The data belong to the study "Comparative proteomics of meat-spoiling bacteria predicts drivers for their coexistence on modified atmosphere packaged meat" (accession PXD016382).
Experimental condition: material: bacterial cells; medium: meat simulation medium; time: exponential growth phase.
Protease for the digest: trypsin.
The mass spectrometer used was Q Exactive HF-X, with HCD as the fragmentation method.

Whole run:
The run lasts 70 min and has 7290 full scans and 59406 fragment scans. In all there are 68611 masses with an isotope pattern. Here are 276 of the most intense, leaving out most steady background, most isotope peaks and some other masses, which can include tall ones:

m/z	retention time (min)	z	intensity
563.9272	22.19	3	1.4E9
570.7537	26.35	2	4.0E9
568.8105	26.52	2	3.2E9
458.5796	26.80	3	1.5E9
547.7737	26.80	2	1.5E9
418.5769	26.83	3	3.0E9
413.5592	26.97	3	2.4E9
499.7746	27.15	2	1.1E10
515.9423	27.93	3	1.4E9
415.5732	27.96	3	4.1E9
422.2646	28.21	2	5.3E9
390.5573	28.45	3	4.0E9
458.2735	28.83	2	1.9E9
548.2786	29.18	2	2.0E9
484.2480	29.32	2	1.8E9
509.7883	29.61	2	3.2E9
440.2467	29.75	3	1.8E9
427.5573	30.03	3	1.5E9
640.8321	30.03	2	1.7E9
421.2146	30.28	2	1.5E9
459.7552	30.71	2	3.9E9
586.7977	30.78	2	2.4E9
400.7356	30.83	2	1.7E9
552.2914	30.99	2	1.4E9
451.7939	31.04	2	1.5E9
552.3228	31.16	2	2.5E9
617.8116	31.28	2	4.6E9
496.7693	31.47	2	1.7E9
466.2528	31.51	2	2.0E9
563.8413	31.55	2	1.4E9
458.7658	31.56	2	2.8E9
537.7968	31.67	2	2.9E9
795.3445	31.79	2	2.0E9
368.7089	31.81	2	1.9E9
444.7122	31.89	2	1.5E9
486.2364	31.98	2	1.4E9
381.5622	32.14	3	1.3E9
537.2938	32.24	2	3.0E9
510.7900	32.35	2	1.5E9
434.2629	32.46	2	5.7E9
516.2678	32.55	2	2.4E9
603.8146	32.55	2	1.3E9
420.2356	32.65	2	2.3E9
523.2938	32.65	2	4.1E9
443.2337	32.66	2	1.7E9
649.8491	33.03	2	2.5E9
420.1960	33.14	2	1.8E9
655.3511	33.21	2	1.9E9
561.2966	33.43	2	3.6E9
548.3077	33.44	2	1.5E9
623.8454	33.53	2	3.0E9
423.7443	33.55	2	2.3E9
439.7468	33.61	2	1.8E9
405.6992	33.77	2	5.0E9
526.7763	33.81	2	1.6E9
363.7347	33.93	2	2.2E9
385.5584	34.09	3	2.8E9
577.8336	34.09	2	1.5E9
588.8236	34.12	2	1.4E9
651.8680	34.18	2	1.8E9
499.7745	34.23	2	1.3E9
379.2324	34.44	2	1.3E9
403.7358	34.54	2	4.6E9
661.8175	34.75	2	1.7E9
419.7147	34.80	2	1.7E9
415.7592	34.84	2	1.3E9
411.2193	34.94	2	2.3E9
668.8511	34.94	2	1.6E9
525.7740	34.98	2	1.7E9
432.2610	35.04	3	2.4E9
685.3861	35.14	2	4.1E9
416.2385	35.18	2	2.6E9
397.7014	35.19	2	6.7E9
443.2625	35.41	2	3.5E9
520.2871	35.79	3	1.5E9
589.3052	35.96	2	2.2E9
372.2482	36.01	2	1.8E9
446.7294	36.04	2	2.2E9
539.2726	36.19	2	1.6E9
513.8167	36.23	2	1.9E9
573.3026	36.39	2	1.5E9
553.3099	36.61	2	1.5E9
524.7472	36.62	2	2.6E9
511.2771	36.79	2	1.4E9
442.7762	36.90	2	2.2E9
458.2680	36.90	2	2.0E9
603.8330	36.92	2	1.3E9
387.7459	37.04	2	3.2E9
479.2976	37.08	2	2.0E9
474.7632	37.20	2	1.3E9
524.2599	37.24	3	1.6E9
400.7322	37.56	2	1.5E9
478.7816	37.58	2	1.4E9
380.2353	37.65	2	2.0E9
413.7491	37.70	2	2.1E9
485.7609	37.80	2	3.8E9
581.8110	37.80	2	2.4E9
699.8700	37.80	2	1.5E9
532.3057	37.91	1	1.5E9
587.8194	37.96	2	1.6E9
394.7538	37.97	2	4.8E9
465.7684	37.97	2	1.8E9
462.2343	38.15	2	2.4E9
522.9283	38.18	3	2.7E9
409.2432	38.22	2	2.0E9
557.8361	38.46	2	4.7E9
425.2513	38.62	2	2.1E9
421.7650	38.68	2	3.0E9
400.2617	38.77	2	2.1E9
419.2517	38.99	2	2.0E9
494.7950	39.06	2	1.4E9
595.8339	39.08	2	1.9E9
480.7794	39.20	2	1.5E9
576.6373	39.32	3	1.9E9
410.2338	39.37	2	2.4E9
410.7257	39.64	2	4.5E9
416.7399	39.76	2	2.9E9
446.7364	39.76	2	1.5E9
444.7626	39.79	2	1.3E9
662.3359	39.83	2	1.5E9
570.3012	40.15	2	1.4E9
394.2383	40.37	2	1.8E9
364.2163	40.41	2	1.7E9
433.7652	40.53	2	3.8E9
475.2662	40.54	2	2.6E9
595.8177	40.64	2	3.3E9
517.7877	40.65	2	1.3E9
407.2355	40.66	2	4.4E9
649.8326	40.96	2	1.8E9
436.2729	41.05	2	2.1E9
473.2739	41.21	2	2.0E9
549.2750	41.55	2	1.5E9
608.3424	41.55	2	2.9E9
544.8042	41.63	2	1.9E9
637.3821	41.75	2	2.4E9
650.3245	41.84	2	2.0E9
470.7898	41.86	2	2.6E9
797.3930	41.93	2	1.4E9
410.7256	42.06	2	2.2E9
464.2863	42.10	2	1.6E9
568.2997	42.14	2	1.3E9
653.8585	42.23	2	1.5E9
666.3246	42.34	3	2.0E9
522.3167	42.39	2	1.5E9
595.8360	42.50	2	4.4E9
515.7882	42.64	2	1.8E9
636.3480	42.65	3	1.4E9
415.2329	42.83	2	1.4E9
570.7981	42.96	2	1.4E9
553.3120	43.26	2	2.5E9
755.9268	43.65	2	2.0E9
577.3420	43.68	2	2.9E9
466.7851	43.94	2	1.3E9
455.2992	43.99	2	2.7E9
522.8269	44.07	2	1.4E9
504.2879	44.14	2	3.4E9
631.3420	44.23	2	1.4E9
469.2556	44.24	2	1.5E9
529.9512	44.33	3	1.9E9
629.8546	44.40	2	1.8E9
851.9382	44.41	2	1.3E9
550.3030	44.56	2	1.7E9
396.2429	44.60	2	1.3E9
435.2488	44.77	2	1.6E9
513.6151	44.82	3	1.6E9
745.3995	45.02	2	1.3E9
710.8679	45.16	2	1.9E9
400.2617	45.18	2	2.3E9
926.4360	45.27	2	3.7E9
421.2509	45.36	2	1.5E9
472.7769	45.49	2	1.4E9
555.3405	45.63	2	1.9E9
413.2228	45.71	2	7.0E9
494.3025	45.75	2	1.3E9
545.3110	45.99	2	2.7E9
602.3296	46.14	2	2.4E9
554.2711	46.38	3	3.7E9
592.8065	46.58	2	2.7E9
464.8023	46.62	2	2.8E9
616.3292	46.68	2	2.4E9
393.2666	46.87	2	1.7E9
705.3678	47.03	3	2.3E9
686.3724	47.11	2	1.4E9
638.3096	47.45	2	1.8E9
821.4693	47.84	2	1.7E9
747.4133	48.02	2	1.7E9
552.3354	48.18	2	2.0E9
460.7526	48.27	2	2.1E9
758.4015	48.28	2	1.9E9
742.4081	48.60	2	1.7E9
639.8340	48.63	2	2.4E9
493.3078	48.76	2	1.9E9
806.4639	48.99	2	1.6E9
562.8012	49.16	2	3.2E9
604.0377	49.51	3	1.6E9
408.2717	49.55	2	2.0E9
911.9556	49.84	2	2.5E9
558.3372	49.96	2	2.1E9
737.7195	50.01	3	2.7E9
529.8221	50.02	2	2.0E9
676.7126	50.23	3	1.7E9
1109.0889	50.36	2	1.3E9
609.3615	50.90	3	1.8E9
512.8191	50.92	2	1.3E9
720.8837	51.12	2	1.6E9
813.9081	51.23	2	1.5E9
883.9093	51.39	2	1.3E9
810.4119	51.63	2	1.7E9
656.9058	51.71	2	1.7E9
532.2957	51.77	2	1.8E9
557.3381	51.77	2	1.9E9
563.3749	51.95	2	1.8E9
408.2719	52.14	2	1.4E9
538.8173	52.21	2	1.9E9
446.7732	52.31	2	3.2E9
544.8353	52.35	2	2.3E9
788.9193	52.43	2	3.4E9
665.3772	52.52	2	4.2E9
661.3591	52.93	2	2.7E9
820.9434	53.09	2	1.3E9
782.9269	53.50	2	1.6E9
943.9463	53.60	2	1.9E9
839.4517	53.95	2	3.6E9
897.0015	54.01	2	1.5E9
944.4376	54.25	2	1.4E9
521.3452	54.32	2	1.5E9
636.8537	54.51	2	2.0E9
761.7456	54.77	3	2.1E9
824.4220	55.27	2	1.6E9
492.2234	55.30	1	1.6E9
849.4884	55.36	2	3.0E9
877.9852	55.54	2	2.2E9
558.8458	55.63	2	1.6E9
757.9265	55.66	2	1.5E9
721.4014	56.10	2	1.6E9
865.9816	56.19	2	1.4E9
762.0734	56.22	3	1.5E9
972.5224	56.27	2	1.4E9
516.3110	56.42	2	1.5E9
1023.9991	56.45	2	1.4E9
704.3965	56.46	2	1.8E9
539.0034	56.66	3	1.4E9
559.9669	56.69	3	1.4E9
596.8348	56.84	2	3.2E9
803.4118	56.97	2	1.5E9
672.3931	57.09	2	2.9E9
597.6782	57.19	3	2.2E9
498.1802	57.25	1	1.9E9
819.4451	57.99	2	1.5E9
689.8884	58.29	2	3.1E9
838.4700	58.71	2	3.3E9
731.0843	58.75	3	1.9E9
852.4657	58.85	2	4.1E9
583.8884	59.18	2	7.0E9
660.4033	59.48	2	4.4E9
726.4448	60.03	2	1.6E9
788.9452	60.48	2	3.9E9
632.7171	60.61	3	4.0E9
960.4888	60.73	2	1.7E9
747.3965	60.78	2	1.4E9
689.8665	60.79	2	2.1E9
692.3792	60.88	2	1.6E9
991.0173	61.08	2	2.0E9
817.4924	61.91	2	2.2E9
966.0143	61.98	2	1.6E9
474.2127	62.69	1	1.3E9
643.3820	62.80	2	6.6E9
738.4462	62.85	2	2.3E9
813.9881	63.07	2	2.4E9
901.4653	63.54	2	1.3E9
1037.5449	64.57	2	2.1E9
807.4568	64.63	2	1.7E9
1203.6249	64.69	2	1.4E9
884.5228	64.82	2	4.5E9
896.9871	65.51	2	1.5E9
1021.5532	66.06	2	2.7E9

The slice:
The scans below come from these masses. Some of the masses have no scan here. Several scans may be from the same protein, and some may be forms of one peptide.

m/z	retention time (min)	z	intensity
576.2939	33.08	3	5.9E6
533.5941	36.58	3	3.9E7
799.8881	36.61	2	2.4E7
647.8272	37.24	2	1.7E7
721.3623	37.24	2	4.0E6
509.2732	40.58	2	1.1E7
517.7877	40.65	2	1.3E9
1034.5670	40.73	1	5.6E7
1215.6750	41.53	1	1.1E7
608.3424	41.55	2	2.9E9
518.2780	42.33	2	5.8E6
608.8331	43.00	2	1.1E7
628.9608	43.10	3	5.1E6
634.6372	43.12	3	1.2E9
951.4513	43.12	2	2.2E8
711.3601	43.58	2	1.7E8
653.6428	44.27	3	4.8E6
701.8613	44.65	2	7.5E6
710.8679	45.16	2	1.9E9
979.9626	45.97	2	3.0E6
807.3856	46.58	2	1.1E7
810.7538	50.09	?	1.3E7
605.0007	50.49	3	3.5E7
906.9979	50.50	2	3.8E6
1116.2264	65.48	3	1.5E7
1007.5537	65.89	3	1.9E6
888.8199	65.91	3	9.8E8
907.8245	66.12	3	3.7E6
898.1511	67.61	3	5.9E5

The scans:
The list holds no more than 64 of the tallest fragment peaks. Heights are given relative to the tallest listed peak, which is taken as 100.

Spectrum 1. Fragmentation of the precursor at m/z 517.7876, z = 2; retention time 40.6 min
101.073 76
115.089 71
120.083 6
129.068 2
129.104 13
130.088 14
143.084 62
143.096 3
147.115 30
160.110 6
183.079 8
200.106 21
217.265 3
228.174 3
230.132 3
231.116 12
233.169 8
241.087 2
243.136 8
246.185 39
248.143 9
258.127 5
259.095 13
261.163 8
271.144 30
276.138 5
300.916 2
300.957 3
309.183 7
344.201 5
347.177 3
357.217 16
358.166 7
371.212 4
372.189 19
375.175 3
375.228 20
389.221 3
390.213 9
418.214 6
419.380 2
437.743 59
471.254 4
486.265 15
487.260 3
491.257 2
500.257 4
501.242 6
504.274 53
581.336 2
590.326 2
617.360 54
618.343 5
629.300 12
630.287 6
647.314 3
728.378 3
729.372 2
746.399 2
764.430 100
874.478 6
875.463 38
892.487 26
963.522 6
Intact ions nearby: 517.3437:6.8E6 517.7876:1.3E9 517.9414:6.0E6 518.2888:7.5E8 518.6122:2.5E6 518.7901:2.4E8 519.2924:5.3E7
Assignments:
101.073	imm. Q
115.089	a2+
120.083	imm. F
129.104	y1-H2O+
130.088	y1-NH3+
143.084	b2+
147.115	y1+
200.106	internal AQ
228.174	y2-H2O+
233.169	internal FI-CO
241.087	internal EE-H2O
243.136	internal IE
246.185	y2+
248.143	internal QF-CO
259.095	internal EE
261.163	internal FI
271.144	b3+
276.138	internal QF
309.183	y5++
347.177	internal AQF
357.217	y3-H2O+
358.166	internal EEV
375.228	y3+
389.221	internal QFI
418.214	b4+
437.743	y7-H2O++
471.254	internal IEEV
486.265	y4-H2O+
504.274	y4+
617.360	y5+
764.430	y6+
874.478	y7-H2O+
875.463	y7-NH3+
892.487	y7+
963.522	y8+
Leading candidate: AAQFIEEVK (near certain, 99%)
From: Triosephosphate isomerase (tpiA, A0A1D2K0X9)

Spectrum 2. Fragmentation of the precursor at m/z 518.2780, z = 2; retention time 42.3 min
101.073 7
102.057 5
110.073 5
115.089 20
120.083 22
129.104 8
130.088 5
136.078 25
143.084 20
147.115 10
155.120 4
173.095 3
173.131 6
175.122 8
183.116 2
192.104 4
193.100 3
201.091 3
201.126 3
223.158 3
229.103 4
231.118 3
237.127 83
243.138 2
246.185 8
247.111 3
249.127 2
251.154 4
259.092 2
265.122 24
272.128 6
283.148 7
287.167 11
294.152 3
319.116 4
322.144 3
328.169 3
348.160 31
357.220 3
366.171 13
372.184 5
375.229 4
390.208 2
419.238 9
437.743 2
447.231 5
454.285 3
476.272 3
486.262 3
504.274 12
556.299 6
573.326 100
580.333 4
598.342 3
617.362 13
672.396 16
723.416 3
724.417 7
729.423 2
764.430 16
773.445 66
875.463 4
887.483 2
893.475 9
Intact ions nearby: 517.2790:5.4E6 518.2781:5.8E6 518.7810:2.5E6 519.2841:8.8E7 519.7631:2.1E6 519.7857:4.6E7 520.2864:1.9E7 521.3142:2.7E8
Against scan 1, the neutral mass is about 0.98 Da heavier. Recurring here: scan 1's b2+, y1+, y2+, y3+, y4+, y5+ and y6+. Shifted by that mass: scan 1's b3+ to 272.128, y7+ to 893.475.
Assignments:
102.057	imm. E
115.089	a2+
120.083	imm. F
129.104	y1-H2O+
130.088	y1-NH3+
143.084	b2+
147.115	y1+
246.185	y2+
272.128	b3+
348.160	internal AQ[Deamidated]F
357.220	y3-H2O+
372.184	internal IEE
375.229	y3+
390.208	internal Q[Deamidated]FI
486.262	y4-H2O+
504.274	y4+
617.362	y5+
764.430	y6+
875.463	y7-H2O+
893.475	y7+
Leading candidate: AAQ[Deamidated]FIEEVK (near certain, 99%)
From: Triosephosphate isomerase (tpiA, A0A1D2K0X9)

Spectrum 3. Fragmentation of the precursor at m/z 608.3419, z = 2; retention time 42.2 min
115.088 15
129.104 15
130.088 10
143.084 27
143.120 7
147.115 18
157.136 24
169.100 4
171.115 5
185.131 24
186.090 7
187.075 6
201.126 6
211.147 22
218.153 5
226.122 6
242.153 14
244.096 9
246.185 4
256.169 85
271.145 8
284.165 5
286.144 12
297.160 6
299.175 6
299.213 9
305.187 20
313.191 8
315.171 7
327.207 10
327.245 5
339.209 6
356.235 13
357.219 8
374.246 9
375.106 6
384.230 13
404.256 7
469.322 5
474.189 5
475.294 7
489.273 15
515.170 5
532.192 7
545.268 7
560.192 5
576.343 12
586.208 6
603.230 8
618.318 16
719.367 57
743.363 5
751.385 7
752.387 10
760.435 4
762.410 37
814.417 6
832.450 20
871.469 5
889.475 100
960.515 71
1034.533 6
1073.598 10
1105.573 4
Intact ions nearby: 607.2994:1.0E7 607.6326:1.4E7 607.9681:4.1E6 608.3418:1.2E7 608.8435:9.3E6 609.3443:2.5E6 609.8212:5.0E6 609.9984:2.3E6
Assignments:
115.088	a2+
129.104	y1-H2O+
130.088	y1-NH3+
143.084	b2+
143.120	internal GL-CO
147.115	y1+
157.136	internal AL-CO
171.115	internal GL
185.131	internal AL
242.153	internal LAG
244.096	internal DQ
246.185	y2+
256.169	b3+
299.213	a4+
313.191	internal ALAG
327.207	b4+
356.235	y3-H2O+
357.219	y3-NH3+
374.246	y3+
384.230	b5+
474.189	internal TEDQ
489.273	y4+
618.318	y5+
719.367	y6+
832.450	y7+
871.469	y8-H2O+
889.475	y8+
960.515	y9+
1073.598	y10+
Leading candidate: AALAGLTEDQVK (near certain, 99%)
From: Triosephosphate isomerase (tpiA, A0A1D2K0X9)

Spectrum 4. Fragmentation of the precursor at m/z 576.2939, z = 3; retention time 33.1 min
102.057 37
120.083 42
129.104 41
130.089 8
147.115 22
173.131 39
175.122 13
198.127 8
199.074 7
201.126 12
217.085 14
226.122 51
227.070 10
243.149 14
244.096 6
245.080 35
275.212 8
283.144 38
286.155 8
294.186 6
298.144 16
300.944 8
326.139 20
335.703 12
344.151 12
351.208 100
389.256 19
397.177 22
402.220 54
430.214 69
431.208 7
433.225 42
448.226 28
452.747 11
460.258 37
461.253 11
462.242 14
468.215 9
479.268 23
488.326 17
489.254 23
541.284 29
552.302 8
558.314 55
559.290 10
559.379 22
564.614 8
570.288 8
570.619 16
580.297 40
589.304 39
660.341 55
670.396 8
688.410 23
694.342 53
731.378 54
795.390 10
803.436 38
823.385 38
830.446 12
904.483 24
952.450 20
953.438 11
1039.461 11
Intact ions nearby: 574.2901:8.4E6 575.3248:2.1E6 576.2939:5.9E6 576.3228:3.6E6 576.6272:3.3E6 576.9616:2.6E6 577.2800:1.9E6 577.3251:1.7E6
Assignments:
102.057	imm. E
120.083	imm. F
129.104	y1-H2O+
130.089	y1-NH3+
147.115	y1+
275.212	y2+
286.155	b2+
335.703	y6-H2O++
389.256	y3+
402.220	y7++
433.225	b3+
452.747	y8++
488.326	y4+
552.302	a4+
570.288	prec-H2O+++
570.619	prec-NH3+++
580.297	b4+
670.396	y6-H2O+
688.410	y6+
694.342	b5+
795.390	a6+
803.436	y7+
823.385	b6+
904.483	y8+
1039.461	b8+
Leading candidate: REFFNETDEAVNKK (near certain, 99%)
From: Triosephosphate isomerase (tpiA, A0A1D2K0X9)

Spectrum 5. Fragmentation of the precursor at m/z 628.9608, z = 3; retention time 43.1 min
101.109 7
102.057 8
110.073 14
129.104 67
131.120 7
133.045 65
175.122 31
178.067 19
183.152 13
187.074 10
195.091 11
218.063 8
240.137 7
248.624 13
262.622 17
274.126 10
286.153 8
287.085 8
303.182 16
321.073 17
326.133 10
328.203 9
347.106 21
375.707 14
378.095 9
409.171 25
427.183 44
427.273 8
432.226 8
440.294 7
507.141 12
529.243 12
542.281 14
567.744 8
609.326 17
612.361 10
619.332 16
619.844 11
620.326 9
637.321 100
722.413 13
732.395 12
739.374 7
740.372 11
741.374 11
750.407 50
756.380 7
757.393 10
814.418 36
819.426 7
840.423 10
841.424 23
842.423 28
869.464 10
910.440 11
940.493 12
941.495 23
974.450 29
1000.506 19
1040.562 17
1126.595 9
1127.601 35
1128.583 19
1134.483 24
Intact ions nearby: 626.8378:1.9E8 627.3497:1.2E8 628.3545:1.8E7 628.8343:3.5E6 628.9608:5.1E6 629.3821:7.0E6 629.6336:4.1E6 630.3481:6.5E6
Assignments: nothing assigned
Leading candidate: unknown

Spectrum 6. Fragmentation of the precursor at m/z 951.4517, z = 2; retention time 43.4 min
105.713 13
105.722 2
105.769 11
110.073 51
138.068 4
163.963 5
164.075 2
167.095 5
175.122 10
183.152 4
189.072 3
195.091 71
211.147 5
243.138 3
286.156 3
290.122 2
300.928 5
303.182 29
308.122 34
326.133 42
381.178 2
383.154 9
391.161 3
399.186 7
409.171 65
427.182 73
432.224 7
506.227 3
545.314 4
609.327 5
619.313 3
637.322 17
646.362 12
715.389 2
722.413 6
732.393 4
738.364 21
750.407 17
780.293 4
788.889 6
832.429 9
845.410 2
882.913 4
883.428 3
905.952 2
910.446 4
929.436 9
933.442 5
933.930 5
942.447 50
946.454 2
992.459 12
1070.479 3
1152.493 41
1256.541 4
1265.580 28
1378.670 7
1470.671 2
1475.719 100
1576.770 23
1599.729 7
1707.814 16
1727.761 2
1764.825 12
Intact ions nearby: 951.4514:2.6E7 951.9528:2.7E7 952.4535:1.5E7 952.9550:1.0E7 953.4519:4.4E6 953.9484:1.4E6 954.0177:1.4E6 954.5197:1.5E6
Assignments:
110.073	imm. H
167.095	a2+
175.122	y1+
183.152	internal PI-CO
189.072	internal GM
195.091	b2+
211.147	internal PI
243.138	internal LE
286.156	y2-NH3+
290.122	internal GMT
303.182	y2+
308.122	b3-H2O+
326.133	b3+
399.186	a4+
409.171	b4-H2O+
427.182	b4+
432.224	y3+
506.227	b5-H2O+
545.314	y4+
609.327	a6+
619.313	b6-H2O+
637.322	b6+
646.362	y5+
722.413	a7+
732.393	b7-H2O+
738.364	y12++
750.407	b7+
788.889	y13++
832.429	y7+
845.410	y14-H2O++
882.913	y15++
910.446	b8+
942.447	prec-H2O++
992.459	y8+
1070.479	b9+
1152.493	y9+
1256.541	b11+
1265.580	y10+
1378.670	y11+
1470.671	b13+
1475.719	y12+
1576.770	y13+
1599.729	b14+
1707.814	y14+
1764.825	y15+
Leading candidate: HGMTPIIC[Carbamidomethyl]C[Carbamidomethyl]GETLEQR (near certain, 99%)
From: Triosephosphate isomerase (tpiA, A0A1D2K0X9)

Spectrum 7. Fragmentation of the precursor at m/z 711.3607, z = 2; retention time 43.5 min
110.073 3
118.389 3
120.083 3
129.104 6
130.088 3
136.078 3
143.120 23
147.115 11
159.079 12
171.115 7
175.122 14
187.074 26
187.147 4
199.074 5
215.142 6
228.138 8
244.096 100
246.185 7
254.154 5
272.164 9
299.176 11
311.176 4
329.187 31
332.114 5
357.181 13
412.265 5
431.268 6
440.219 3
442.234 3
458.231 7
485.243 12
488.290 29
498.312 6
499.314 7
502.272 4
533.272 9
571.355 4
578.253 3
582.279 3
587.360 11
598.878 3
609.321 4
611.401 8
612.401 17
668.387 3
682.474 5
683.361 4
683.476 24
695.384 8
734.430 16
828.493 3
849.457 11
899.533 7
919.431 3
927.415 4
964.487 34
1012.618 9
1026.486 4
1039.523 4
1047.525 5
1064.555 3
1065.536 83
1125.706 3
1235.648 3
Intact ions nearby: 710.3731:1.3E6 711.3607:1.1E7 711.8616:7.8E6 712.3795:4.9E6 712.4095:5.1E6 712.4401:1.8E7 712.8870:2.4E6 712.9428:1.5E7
Assignments:
120.083	imm. F
129.104	y1-H2O+
130.088	y1-NH3+
143.120	internal GI-CO
147.115	y1+
159.079	a2+
171.115	internal GI
187.074	b2+
187.147	internal IT-CO
215.142	internal IT
228.138	internal QV
244.096	b3+
246.185	y2+
254.154	internal GIT-H2O
272.164	internal GIT
329.187	a4+
332.114	internal TN[Deamidated]D
357.181	b4+
431.268	y4+
440.219	b5-H2O+
458.231	b5+
488.290	y5+
533.272	y10++
587.360	y6+
609.321	y12-H2O++
734.430	y7+
849.457	y8+
964.487	y9+
1047.525	y10-H2O+
1065.536	y10+
1235.648	y12+
Leading candidate: DAGITN[Deamidated]DFVGGQVK (near certain, 99%)
From: Triosephosphate isomerase (tpiA, A0A1D2K0X9)

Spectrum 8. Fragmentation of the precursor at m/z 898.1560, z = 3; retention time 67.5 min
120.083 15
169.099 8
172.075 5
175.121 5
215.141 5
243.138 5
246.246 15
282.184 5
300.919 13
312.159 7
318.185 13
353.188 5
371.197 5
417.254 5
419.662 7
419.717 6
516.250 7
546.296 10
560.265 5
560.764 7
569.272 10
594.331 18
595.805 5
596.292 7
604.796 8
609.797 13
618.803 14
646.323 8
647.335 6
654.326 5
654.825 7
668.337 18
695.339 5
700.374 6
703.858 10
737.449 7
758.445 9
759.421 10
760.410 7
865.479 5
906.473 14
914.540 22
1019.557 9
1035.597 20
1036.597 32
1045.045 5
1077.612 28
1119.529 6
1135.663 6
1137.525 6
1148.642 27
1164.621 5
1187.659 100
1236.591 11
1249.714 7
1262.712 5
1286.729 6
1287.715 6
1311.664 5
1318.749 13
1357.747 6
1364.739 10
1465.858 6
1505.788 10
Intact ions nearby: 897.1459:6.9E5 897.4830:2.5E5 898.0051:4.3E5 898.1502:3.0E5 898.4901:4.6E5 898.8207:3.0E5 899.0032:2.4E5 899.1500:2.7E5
Assignments:
120.083	imm. F
169.099	internal PA
172.075	b2+
175.121	y1+
215.141	internal EI-CO
243.138	internal EI
282.184	internal PAL
371.197	y6-H2O++
560.265	b11-H2O++
560.764	b11-NH3++
569.272	b11++
594.331	y10++
609.797	b12-H2O++
618.803	b12++
646.323	y5+
668.337	b13++
695.339	b14-NH3++
703.858	b14++
759.421	y6+
906.473	y7+
1019.557	y8+
1119.529	b11-H2O+
1137.525	b11+
1187.659	y10+
1236.591	b12+
1286.729	y11+
1357.747	y12+
1505.788	b15+
Leading candidate: GNVPSHTEIDSVVAVPALFLQEVS[Formyl]R (long shot, 35%)
From: Triosephosphate isomerase (tpiA, A0A1D2K0X9), if the peptide is right

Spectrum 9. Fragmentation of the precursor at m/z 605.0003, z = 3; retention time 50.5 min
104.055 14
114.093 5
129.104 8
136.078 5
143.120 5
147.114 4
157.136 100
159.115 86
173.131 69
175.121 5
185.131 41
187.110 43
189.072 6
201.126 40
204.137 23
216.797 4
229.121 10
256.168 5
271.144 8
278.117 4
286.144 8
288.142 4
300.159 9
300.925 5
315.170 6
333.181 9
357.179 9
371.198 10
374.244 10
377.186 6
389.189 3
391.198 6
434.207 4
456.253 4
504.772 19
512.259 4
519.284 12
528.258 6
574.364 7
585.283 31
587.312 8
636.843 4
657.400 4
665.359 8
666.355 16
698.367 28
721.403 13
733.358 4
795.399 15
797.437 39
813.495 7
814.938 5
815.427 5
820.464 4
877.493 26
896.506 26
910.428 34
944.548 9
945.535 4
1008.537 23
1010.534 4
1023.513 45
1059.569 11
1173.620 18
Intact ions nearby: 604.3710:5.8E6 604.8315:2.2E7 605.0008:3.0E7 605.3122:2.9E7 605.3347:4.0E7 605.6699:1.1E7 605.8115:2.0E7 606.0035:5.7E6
Assignments:
136.078	imm. Y
157.136	a2+
175.121	y1+
185.131	b2+
256.168	b3+
271.144	internal GVN
286.144	internal DLG
300.159	internal IAD
357.179	internal ADLG
371.198	b4+
377.186	internal VNY
391.198	y3+
434.207	internal GVNY
528.258	y4+
585.283	y5+
587.312	y10++
636.843	y11++
665.359	y12++
698.367	y6+
797.437	y7+
814.938	y15++
896.506	y8+
1059.569	y9+
1173.620	y10+
Leading candidate: AIADLGVNYVVIGHSER (near certain, 99%)
From: Triosephosphate isomerase (tpiA, A0A1D2K0X9)

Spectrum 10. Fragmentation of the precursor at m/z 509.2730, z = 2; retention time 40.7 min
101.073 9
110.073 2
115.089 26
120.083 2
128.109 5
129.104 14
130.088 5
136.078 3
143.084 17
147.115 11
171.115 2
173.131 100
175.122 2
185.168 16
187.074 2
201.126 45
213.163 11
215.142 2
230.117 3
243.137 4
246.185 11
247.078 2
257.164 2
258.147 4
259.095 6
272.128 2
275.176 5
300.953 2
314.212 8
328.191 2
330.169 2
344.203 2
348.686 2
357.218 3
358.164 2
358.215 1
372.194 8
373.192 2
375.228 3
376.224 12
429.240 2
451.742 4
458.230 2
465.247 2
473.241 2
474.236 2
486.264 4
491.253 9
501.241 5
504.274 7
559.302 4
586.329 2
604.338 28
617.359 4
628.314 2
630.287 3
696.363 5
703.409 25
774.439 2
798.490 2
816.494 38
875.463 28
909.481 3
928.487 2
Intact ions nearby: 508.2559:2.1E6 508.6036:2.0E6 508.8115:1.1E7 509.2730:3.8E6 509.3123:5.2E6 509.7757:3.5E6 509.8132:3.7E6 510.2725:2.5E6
Against scan 1, this peptide measures about 17.03 Da lighter. Shared peaks include that scan's b2+, y1+, y2+, y3+, y4+ and y5+. Moved by the same mass: that scan's y7+ to 875.463.
Assignments:
115.089	a2+
120.083	imm. F
129.104	y1-H2O+
130.088	y1-NH3+
143.084	b2+
147.115	y1+
246.185	y2+
357.218	y3-H2O+
358.164	internal EEV
375.228	y3+
486.264	y4-H2O+
501.241	internal Q[Ammonia-loss]FIE
504.274	y4+
617.359	y5+
875.463	y7+
928.487	y8-H2O+
Leading candidate: AAQ[Ammonia-loss]FIEEVK (likely, 75%)
From: Triosephosphate isomerase (tpiA, A0A1D2K0X9), if the peptide is right

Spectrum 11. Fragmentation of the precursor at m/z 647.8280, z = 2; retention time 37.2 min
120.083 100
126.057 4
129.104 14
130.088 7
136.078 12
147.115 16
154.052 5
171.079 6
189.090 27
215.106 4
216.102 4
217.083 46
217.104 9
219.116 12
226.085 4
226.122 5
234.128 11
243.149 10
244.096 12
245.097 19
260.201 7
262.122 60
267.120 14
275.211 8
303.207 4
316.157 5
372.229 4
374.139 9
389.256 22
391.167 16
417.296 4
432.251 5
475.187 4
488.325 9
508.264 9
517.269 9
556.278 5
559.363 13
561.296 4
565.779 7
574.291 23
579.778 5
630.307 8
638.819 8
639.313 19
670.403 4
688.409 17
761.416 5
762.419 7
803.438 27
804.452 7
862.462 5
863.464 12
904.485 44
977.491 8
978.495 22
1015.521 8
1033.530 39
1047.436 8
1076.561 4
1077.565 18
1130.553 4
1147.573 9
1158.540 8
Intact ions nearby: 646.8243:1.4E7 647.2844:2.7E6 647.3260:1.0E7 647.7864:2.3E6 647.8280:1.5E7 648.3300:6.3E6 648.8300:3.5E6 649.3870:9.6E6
Compared with scan 4, the neutral mass is about 432.22 Da lighter. Shared peaks include that scan's y1+, y2+, y3+, y4+, y6+, y7+ and y8+. Shifted by that mass: that scan's b5+ to 262.122 (b2+ here), b6+ to 391.167 (b3+ here).
Assignments:
120.083	imm. F
129.104	y1-H2O+
130.088	y1-NH3+
147.115	y1+
189.090	internal TD-CO
216.102	internal NE-CO
217.083	internal TD
226.085	internal NE-H2O
234.128	a2+
243.149	internal NK
244.096	internal NE
245.097	b2-NH3+
262.122	b2+
275.211	y2+
372.229	y3-NH3+
374.139	b3-NH3+
389.256	y3+
391.167	b3+
475.187	b4-NH3+
488.325	y4+
508.264	y9-H2O++
517.269	y9++
559.363	y5+
565.779	y10-NH3++
574.291	y10++
638.819	prec-H2O++
639.313	prec-NH3++
670.403	y6-H2O+
688.409	y6+
803.438	y7+
904.485	y8+
1015.521	y9-H2O+
1033.530	y9+
1130.553	y10-NH3+
1147.573	y10+
Leading candidate: FNETDEAVNKK (near certain, 99%)
From: Triosephosphate isomerase (tpiA, A0A1D2K0X9)

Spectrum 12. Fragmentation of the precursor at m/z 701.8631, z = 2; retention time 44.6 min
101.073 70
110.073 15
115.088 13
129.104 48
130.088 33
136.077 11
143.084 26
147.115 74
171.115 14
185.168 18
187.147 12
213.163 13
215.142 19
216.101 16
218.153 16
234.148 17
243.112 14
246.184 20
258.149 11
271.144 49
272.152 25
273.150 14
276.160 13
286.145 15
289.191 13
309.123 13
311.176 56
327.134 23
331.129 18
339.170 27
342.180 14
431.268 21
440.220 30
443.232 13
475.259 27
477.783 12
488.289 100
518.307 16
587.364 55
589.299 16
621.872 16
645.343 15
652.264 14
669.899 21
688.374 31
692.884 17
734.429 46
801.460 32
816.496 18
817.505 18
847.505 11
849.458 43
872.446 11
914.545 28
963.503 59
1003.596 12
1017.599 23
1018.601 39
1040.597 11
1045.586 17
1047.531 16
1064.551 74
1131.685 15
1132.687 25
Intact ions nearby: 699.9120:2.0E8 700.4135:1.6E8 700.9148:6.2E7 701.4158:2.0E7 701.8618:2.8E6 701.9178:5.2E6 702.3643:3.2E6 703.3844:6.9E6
Compared with scan 7, the neutral mass is about 19.00 Da lighter. Recurring here: that scan's y1+, y2+, y4+, y5+, y6+, y7+ and y8+.
Assignments:
101.073	imm. Q
129.104	y1-H2O+
130.088	y1-NH3+
147.115	y1+
243.112	internal GGQ
246.184	y2+
311.176	a4+
331.129	internal TND
339.170	b4+
342.180	internal VGGQ
431.268	y4+
440.220	b5+
488.289	y5+
587.364	y6+
652.264	b7-NH3+
734.429	y7+
849.458	y8+
963.503	y9+
1047.531	y10-NH3+
1064.551	y10+
Leading candidate: D[Dehydrated]AGITNDFVGGQVK (very likely, 85%)
From: Triosephosphate isomerase (tpiA, A0A1D2K0X9)

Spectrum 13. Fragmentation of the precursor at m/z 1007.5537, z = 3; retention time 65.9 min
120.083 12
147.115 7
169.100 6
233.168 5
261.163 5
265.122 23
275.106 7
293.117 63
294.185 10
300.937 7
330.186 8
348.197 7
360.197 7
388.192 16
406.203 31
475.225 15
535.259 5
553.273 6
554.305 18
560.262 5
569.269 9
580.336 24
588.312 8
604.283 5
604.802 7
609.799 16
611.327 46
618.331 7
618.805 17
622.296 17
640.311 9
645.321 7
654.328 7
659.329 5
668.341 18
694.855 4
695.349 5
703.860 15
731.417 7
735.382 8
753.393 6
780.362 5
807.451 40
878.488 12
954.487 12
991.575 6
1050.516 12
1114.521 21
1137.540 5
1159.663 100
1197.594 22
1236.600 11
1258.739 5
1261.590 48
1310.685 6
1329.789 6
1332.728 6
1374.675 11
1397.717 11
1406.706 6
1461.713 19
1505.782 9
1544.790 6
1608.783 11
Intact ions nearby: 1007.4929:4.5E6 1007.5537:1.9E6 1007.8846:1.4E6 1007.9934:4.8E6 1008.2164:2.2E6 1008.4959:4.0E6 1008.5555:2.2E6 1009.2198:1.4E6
Assignments:
120.083	imm. F
580.336	y10++
618.331	y5+
694.855	b13-H2O++
695.349	b13-NH3++
703.860	b13++
731.417	y6+
878.488	y7+
991.575	y8+
1159.663	y10+
1258.739	y11+
1332.728	y25++
1406.706	b13+
Leading candidate: EVKGNVPSHTEIDSVVAVPALFLQEVSR (very likely, 85%)
From: Triosephosphate isomerase (tpiA, A0A1D2K0X9)

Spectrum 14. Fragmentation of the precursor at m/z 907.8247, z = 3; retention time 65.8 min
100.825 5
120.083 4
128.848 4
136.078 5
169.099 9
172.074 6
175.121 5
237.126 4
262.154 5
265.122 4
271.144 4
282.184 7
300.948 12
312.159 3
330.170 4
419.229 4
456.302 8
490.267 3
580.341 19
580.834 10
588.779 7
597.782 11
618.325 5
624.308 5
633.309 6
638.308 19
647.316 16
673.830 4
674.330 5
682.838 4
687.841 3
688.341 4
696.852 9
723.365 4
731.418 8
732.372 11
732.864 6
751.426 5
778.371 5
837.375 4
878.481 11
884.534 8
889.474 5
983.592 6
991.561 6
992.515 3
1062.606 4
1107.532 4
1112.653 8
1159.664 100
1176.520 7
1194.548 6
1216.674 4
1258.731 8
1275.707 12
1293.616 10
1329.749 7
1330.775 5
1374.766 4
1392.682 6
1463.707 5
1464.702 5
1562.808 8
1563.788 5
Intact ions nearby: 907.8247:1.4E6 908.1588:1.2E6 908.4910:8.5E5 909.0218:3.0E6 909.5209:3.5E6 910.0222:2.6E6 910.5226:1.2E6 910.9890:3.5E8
Relative to scan 13, the neutral mass is about 299.19 Da lighter. Recurring here: that scan's y5+, y6+, y7+, y8+, y10+, y10++ and y11+. Moved by the same mass: that scan's b13+ to 1107.532 (b10+ here).
Assignments:
120.083	imm. F
169.099	internal PA
172.074	b2+
175.121	y1+
237.126	y4-NH3++
262.154	y2+
271.144	b3+
282.184	internal PAL
490.267	y4+
580.341	y10++
588.779	b11-H2O++
597.782	b11++
618.325	y5+
638.308	b12-H2O++
647.316	b12++
687.841	b13-H2O++
688.341	b13-NH3++
696.852	b13++
723.365	b14-H2O++
731.418	y6+
732.372	b14++
878.481	y7+
991.561	y8+
1062.606	y9+
1107.532	b10+
1159.664	y10+
1176.520	b11-H2O+
1194.548	b11+
1258.731	y11+
1275.707	y23++
1293.616	b12+
1329.749	y12+
1392.682	b13+
1463.707	b14+
1464.702	b14+ isotope
1562.808	b15+
Leading candidate: GNVPSH[Carbamidomethyl]TEIDSVVAVPALFLQEVSR (toss-up, 55%) / GNVPSHTE[Carbamidomethyl]IDSVVAVPALFLQEVSR (long shot, 5%) / GNVPSHTEID[Carbamidomethyl]SVVAVPALFLQEVSR (long shot, 5%)
From: Triosephosphate isomerase (tpiA, A0A1D2K0X9), if the peptide is right

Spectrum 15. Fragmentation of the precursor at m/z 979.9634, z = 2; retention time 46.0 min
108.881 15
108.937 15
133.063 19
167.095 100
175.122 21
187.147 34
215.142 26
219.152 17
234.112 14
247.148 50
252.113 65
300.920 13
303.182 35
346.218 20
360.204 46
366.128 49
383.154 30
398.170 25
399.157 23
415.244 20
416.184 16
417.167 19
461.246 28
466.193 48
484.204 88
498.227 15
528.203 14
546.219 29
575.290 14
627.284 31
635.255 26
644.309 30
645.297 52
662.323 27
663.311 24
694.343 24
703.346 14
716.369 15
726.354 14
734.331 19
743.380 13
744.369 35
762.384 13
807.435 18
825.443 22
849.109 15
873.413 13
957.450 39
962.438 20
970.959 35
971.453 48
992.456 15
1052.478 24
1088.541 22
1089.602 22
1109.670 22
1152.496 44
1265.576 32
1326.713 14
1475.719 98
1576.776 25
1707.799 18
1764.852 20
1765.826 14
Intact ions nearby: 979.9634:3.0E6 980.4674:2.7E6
Assignments:
167.095	a1+
175.122	y1+
252.113	b2+
303.182	y2+
383.154	b3+
466.193	b4-H2O+
484.204	b4+
694.343	b6+
807.435	b7+
970.959	prec-H2O++
971.453	prec-NH3++
992.456	y8+
1152.496	y9+
1265.576	y10+
1475.719	y12+
1576.776	y13+
1707.799	y14+
Leading candidate: [Carbamidomethyl]-HGMTPIIC[Carbamidomethyl]C[Carbamidomethyl]GETLEQR (toss-up, 45%) / H[Carbamidomethyl]GMTPIIC[Carbamidomethyl]C[Carbamidomethyl]GETLEQR (long shot, 25%)
From: Triosephosphate isomerase (tpiA, A0A1D2K0X9), if the peptide is right

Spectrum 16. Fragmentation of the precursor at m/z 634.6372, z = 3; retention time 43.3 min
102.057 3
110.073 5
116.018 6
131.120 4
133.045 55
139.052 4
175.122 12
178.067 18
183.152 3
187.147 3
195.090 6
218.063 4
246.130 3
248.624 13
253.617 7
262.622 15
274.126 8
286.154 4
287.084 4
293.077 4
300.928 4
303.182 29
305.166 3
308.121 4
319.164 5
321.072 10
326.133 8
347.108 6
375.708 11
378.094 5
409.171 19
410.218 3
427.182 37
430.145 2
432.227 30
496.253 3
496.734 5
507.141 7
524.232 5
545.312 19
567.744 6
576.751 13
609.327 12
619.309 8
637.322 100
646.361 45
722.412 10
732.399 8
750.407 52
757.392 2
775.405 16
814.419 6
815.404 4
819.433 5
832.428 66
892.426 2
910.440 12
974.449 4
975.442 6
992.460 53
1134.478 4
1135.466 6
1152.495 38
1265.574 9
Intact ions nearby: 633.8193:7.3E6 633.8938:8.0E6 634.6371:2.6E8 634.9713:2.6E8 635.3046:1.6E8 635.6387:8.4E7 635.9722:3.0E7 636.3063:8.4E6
The same neutral mass as scan 6, at another charge and at about the same time. The peaks in common include that scan's y2+, y3+, y4+, y5+, y7+, y8+, y9+ and y10+.
Assignments:
102.057	imm. E
110.073	imm. H
133.045	imm. C(cam)
175.122	y1+
195.090	b2+
218.063	internal C[Carbamidomethyl]G
246.130	internal IC[Carbamidomethyl]-CO
253.617	b5-H2O++
262.622	b5++
274.126	internal IC[Carbamidomethyl]
286.154	y2-NH3+
293.077	internal C[Carbamidomethyl]C[Carbamidomethyl]-CO
303.182	y2+
308.121	b3-H2O+
319.164	b6++
321.072	internal C[Carbamidomethyl]C[Carbamidomethyl]
326.133	b3+
347.108	internal C[Carbamidomethyl]GE
375.708	b7++
378.094	internal C[Carbamidomethyl]C[Carbamidomethyl]G
409.171	b4-H2O+
427.182	b4+
432.227	y3+
496.734	y8++
507.141	internal C[Carbamidomethyl]C[Carbamidomethyl]GE
524.232	b5+
545.312	y4+
567.744	y9-H2O++
576.751	y9++
609.327	a6+
619.309	b6-H2O+
637.322	b6+
646.361	y5+
722.412	a7+
732.399	b7-H2O+
750.407	b7+
757.392	y6-H2O+
775.405	y6+
814.419	y7-H2O+
815.404	y7-NH3+
832.428	y7+
892.426	b8-H2O+
910.440	b8+
974.449	y8-H2O+
975.442	y8-NH3+
992.460	y8+
1134.478	y9-H2O+
1135.466	y9-NH3+
1152.495	y9+
1265.574	y10+
Leading candidate: HGMTPIIC[Carbamidomethyl]C[Carbamidomethyl]GETLEQR (near certain, 99%)
From: Triosephosphate isomerase (tpiA, A0A1D2K0X9)

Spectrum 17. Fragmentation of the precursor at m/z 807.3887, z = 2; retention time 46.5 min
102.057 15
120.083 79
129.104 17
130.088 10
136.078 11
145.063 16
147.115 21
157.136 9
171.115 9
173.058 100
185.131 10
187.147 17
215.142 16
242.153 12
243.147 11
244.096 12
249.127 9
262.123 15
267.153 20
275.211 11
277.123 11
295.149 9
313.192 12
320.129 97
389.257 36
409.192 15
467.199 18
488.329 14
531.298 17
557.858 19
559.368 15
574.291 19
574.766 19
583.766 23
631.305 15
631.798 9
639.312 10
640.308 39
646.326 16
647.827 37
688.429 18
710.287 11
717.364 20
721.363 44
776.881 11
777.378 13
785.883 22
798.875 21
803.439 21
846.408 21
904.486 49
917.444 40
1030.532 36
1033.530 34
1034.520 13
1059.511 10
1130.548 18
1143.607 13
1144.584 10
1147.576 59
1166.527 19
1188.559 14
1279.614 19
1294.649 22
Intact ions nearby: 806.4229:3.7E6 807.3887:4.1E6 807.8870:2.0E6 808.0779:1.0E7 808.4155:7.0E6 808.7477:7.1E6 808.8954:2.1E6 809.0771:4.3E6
Relative to scan 4, the neutral mass is about 113.10 Da lighter. Recurring here: scan 4's y1+, y2+, y3+, y4+, y7+ and y8+. Moved by the same mass: scan 4's b2+ to 173.058 (b1+ here), b3+ to 320.129 (b2+ here), b4+ to 467.199 (b3+ here), b6+ to 710.287 (b5+ here).
Assignments:
102.057	imm. E
120.083	imm. F
129.104	y1-H2O+
130.088	y1-NH3+
145.063	a1+
147.115	y1+
171.115	internal AV
173.058	b1+
243.147	internal NK
244.096	internal NE
262.123	internal FN
267.153	internal FF-CO
275.211	y2+
295.149	internal FF
320.129	b2+
389.257	y3+
409.192	internal FFN
467.199	b3+
488.329	y4+
559.368	y5+
574.291	y10++
639.312	y11-NH3++
647.827	y11++
710.287	b5+
721.363	y12++
798.875	prec-NH3++
803.439	y7+
904.486	y8+
1033.530	y9+
1130.548	y10-NH3+
1147.576	y10+
1294.649	y11+
Leading candidate: [Carbamyl]-EFFNETDEAVNKK (very likely, 90%)
From: Triosephosphate isomerase (tpiA, A0A1D2K0X9)

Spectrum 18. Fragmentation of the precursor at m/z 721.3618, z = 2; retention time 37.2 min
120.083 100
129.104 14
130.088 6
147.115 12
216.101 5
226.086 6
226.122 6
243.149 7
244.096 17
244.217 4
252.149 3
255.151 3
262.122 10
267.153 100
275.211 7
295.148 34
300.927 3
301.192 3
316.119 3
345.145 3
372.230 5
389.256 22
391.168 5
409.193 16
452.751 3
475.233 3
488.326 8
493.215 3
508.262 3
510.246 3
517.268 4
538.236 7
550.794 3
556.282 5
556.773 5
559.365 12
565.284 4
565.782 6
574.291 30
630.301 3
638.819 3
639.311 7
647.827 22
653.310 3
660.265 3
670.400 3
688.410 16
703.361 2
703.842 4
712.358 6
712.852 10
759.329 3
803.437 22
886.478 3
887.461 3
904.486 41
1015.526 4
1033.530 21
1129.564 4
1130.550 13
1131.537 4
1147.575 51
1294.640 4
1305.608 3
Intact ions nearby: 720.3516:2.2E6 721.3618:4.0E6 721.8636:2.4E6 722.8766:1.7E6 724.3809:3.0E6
Relative to scan 11, this peptide measures about 147.07 Da heavier. The two peak together, so the shorter may have broken off the longer in the ion source. The peaks in common include that scan's y5+, y6+, y7+, y8+, y9+, y9++, y10+ and y10++. Shifted by that mass: scan 11's b2+ to 409.193 (b3+ here), b3+ to 538.236 (b4+ here).
Assignments:
120.083	imm. F
129.104	y1-H2O+
130.088	y1-NH3+
147.115	y1+
216.101	internal NE-CO
226.086	internal NE-H2O
243.149	internal NK
244.096	internal NE
262.122	internal FN
267.153	a2+
275.211	y2+
295.148	b2+
316.119	internal DEA
345.145	internal NET
372.230	y3-NH3+
389.256	y3+
391.168	internal FNE
409.193	b3+
452.751	y8++
488.326	y4+
508.262	y9-H2O++
517.268	y9++
538.236	b4+
559.365	y5+
565.284	y10-H2O++
565.782	y10-NH3++
574.291	y10++
638.819	y11-H2O++
639.311	y11-NH3++
647.827	y11++
670.400	y6-H2O+
688.410	y6+
712.358	prec-H2O++
712.852	prec-NH3++
803.437	y7+
886.478	y8-H2O+
887.461	y8-NH3+
904.486	y8+
1015.526	y9-H2O+
1033.530	y9+
1129.564	y10-H2O+
1130.550	y10-NH3+
1147.575	y10+
1294.640	y11+
Leading candidate: FFNETDEAVNKK (near certain, 99%)
From: Triosephosphate isomerase (tpiA, A0A1D2K0X9)

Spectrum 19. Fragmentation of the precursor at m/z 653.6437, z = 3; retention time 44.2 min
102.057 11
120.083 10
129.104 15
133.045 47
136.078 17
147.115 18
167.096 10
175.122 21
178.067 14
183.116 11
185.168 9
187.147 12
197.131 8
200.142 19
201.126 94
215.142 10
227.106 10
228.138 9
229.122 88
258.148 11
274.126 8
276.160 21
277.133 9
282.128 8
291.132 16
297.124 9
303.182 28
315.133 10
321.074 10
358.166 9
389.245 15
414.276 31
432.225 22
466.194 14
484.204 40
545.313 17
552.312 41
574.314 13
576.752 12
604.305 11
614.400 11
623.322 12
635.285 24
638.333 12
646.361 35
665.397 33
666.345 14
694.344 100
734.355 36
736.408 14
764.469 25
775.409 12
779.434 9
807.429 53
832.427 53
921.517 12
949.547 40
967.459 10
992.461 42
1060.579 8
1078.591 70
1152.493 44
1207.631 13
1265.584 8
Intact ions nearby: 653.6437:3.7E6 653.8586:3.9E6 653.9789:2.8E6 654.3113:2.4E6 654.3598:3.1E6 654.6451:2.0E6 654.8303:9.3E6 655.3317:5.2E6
Assignments:
102.057	imm. E
133.045	imm. C(cam)
167.096	a1+
175.122	y1+
282.128	b5-H2O++
291.132	b5++
303.182	y2+
432.225	y3+
466.194	b4-H2O+
484.204	b4+
545.313	y4+
576.752	y9++
646.361	y5+
666.345	a6+
694.344	b6+
775.409	y6+
779.434	a7+
807.429	b7+
832.427	y7+
967.459	b8+
992.461	y8+
1152.493	y9+
1265.584	y10+
Leading candidate: [Carbamidomethyl]-HGMTPIIC[Carbamidomethyl]C[Carbamidomethyl]GETLEQR (toss-up, 40%) / H[Carbamidomethyl]GMTPIIC[Carbamidomethyl]C[Carbamidomethyl]GETLEQR (long shot, 30%)
From: Triosephosphate isomerase (tpiA, A0A1D2K0X9), if the peptide is right

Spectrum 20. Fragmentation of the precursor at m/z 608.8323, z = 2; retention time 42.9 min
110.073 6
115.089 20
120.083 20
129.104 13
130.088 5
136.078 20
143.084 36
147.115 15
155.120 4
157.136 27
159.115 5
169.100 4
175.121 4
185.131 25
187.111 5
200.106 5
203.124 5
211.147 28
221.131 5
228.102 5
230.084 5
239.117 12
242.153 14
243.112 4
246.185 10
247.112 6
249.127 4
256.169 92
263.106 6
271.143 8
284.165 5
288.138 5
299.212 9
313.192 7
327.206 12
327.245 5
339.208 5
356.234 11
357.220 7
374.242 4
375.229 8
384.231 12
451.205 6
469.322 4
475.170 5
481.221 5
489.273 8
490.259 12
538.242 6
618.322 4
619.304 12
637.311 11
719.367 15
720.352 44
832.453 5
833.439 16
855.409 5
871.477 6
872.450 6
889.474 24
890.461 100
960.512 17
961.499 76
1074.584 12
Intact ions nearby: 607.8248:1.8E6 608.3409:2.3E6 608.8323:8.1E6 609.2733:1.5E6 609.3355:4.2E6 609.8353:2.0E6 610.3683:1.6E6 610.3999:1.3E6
Against scan 3, this peptide measures about 0.98 Da heavier. Shared peaks include scan 3's b2+, b3+, b4+, b5+, y1+ and y2+. Moved by the same mass: that scan's y3+ to 375.229, y4+ to 490.259, y5+ to 619.304, y6+ to 720.352, y7+ to 833.439.
Assignments:
115.089	a2+
129.104	y1-H2O+
130.088	y1-NH3+
143.084	b2+
147.115	y1+
157.136	internal AL-CO
185.131	internal AL
242.153	internal LAG
246.185	y2+
256.169	b3+
299.212	a4+
313.192	internal ALAG
327.206	b4+
356.234	a5+
357.220	y3-H2O+
375.229	y3+
384.231	b5+
490.259	y4+
619.304	y5+
720.352	y6+
833.439	y7+
872.450	y8-H2O+
890.461	y8+
961.499	y9+
1074.584	y10+
Leading candidate: AALAGLTEDQ[Deamidated]VK (very likely, 90%)
From: Triosephosphate isomerase (tpiA, A0A1D2K0X9)

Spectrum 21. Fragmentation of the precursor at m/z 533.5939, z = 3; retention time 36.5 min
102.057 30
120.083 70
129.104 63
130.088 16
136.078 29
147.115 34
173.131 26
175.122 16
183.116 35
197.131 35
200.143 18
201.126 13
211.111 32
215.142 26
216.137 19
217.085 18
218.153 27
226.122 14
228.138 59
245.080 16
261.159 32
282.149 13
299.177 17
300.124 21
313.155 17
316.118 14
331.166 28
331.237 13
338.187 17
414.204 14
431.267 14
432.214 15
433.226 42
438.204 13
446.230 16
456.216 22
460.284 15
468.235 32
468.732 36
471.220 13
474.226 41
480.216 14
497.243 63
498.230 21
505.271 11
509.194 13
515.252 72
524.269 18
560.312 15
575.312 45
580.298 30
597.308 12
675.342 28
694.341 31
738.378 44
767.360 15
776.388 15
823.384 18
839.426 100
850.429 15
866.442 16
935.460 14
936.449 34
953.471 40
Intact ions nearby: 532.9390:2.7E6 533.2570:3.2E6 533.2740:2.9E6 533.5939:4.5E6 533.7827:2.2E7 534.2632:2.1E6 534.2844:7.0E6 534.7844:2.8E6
Relative to scan 4, the neutral mass is about 128.10 Da lighter. Shared peaks include that scan's b3+, b4+, b5+, b6+ and y1+. Moved by the same mass: scan 4's y3+ to 261.159 (y2+ here), y6+ to 560.312 (y5+ here), y7+ to 675.342 (y6+ here), y8+ to 776.388 (y7+ here).
Assignments:
102.057	imm. E
120.083	imm. F
129.104	y1-H2O+
130.088	y1-NH3+
147.115	y1+
216.137	y4++
261.159	y2+
316.118	internal DEA
414.204	internal EAVN
431.267	y4+
433.226	b3+
560.312	y5+
580.298	b4+
675.342	y6+
694.341	b5+
776.388	y7+
823.384	b6+
Leading candidate: REFFNETDEAVNK (near certain, 99%)
From: Triosephosphate isomerase (tpiA, A0A1D2K0X9)

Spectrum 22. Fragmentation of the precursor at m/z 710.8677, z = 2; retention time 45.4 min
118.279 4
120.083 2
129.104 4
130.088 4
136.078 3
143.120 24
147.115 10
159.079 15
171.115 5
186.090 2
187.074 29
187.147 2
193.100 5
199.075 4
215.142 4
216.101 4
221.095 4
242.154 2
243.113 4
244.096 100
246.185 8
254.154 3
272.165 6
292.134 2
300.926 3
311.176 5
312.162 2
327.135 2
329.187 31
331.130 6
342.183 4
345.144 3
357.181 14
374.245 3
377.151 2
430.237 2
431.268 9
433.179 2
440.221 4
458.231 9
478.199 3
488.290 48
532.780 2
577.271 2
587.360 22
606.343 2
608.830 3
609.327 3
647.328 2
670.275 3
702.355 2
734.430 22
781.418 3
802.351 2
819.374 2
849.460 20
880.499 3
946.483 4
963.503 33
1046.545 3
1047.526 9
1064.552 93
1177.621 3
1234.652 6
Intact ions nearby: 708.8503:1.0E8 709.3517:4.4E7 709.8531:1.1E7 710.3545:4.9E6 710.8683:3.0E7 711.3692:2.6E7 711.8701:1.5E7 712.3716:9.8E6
Against scan 7, this peptide measures about 0.99 Da lighter. The peaks in common include scan 7's b5+, y1+, y2+, y4+, y5+, y6+, y7+ and y8+. Moved by the same mass, divided by the ion's charge: scan 7's y9+ to 963.503, y10+ to 1064.552, y10++ to 532.780, y12+ to 1234.652.
Assignments:
120.083	imm. F
129.104	y1-H2O+
130.088	y1-NH3+
143.120	internal GI-CO
147.115	y1+
159.079	a2+
171.115	internal GI
186.090	internal GQ
187.074	b2+
187.147	internal IT-CO
215.142	internal IT
216.101	a3+
242.154	internal AGI
243.113	internal GGQ
244.096	b3+
246.185	y2+
254.154	internal GIT-H2O
272.165	internal GIT
329.187	a4+
331.130	internal TND
342.183	internal VGGQ
357.181	b4+
374.245	y3+
377.151	internal NDF
430.237	a5+
431.268	y4+
440.221	b5-H2O+
458.231	b5+
478.199	internal TNDF
488.290	y5+
532.780	y10++
587.360	y6+
608.830	y12-H2O++
609.327	y12-H2O++ isotope
670.275	b7-NH3+
702.355	prec-NH3++
734.430	y7+
849.460	y8+
946.483	y9-NH3+
963.503	y9+
1046.545	y10-H2O+
1047.526	y10-NH3+
1064.552	y10+
1234.652	y12+
Leading candidate: DAGITNDFVGGQVK (near certain, 99%)
From: Triosephosphate isomerase (tpiA, A0A1D2K0X9)

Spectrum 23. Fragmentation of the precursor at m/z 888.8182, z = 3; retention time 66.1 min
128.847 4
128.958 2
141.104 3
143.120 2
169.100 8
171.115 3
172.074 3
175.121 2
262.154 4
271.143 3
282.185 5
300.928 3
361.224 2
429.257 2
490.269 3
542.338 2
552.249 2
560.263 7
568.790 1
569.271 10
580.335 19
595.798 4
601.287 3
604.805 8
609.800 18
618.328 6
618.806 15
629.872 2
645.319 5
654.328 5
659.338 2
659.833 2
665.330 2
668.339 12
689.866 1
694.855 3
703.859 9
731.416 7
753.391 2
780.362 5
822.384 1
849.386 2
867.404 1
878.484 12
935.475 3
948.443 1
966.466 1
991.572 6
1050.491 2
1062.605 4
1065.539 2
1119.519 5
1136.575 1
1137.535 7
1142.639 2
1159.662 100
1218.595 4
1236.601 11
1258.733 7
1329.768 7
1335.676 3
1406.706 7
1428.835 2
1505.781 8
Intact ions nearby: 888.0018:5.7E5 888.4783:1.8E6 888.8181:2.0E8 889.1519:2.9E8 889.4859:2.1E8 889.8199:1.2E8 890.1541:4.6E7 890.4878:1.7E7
Against scan 13, this peptide measures about 356.21 Da lighter. The peaks in common include that scan's y5+, y6+, y7+, y8+, y10+, y10++ and y11+. Shifted by that mass: that scan's b13+ to 1050.491 (b10+ here).
Assignments:
141.104	internal PA-CO
143.120	internal VA-CO
169.100	internal PA
171.115	internal VA
172.074	b2+
175.121	y1+
262.154	y2+
271.143	b3+
282.185	internal PAL
361.224	y3+
429.257	internal PALF
490.269	y4+
542.338	internal PALFL
552.249	internal PSHTE
560.263	b11-H2O++
569.271	b11++
580.335	y10++
609.800	b12-H2O++
618.328	y5+
618.806	b12++
629.872	y11++
659.338	b13-H2O++
665.330	internal PSHTEI
668.339	b13++
694.855	b14-H2O++
703.859	b14++
731.416	y6+
753.391	b15++
822.384	b8+
878.484	y7+
935.475	b9+
991.572	y8+
1050.491	b10+
1062.605	y9+
1119.519	b11-H2O+
1137.535	b11+
1142.639	y10-NH3+
1159.662	y10+
1218.595	b12-H2O+
1236.601	b12+
1258.733	y11+
1329.768	y12+
1335.676	b13+
1406.706	b14+
1428.835	y13+
1505.781	b15+
Leading candidate: GNVPSHTEIDSVVAVPALFLQEVSR (near certain, 99%)
From: Triosephosphate isomerase (tpiA, A0A1D2K0X9)

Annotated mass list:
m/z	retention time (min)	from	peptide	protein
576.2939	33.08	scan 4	REFFNETDEAVNKK	tpiA
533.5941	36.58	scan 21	REFFNETDEAVNK	tpiA
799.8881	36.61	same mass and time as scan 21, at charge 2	REFFNETDEAVNK	tpiA
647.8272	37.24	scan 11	FNETDEAVNKK	tpiA
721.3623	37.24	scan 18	FFNETDEAVNKK	tpiA
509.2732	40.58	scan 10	AAQ[Ammonia-loss]FIEEVK (uncertain)	tpiA, if the peptide is right
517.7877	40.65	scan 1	AAQFIEEVK	tpiA
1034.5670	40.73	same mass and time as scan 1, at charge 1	AAQFIEEVK	tpiA
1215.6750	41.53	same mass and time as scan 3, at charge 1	AALAGLTEDQVK	tpiA
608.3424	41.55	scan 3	AALAGLTEDQVK	tpiA
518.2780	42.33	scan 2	AAQ[Deamidated]FIEEVK	tpiA
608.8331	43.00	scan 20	AALAGLTEDQ[Deamidated]VK	tpiA
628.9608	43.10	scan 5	unlabelled	-
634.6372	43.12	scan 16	HGMTPIIC[Carbamidomethyl]C[Carbamidomethyl]GETLEQR	tpiA
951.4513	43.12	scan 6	HGMTPIIC[Carbamidomethyl]C[Carbamidomethyl]GETLEQR	tpiA
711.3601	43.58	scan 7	DAGITN[Deamidated]DFVGGQVK	tpiA
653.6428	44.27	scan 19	[Carbamidomethyl]-HGMTPIIC[Carbamidomethyl]C[Carbamidomethyl]GETLEQR (only a guess)	tpiA, if the peptide is right
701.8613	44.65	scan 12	D[Dehydrated]AGITNDFVGGQVK	tpiA
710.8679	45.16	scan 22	DAGITNDFVGGQVK	tpiA
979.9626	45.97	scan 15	[Carbamidomethyl]-HGMTPIIC[Carbamidomethyl]C[Carbamidomethyl]GETLEQR (only a guess)	tpiA, if the peptide is right
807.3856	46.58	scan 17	[Carbamyl]-EFFNETDEAVNKK	tpiA
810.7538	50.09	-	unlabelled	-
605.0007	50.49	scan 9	AIADLGVNYVVIGHSER	tpiA
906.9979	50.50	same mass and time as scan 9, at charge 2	AIADLGVNYVVIGHSER	tpiA
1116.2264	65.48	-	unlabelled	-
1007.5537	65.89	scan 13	EVKGNVPSHTEIDSVVAVPALFLQEVSR	tpiA
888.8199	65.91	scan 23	GNVPSHTEIDSVVAVPALFLQEVSR	tpiA
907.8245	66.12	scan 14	GNVPSH[Carbamidomethyl]TEIDSVVAVPALFLQEVSR (uncertain)	tpiA, if the peptide is right
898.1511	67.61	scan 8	GNVPSHTEIDSVVAVPALFLQEVS[Formyl]R (only a guess)	tpiA, if the peptide is right

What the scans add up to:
- Scans 1, 2, 3, 4, 6, 7, 9, 11, 12, 13, 16, 17, 18, 20, 21, 22 and 23: 12 peptides of Triosephosphate isomerase (tpiA, A0A1D2K0X9). These scans cover residues 19-52, 82-112 and 119-160 of its 251 residues. Scans 8, 10, 14, 15 and 19 may belong here too.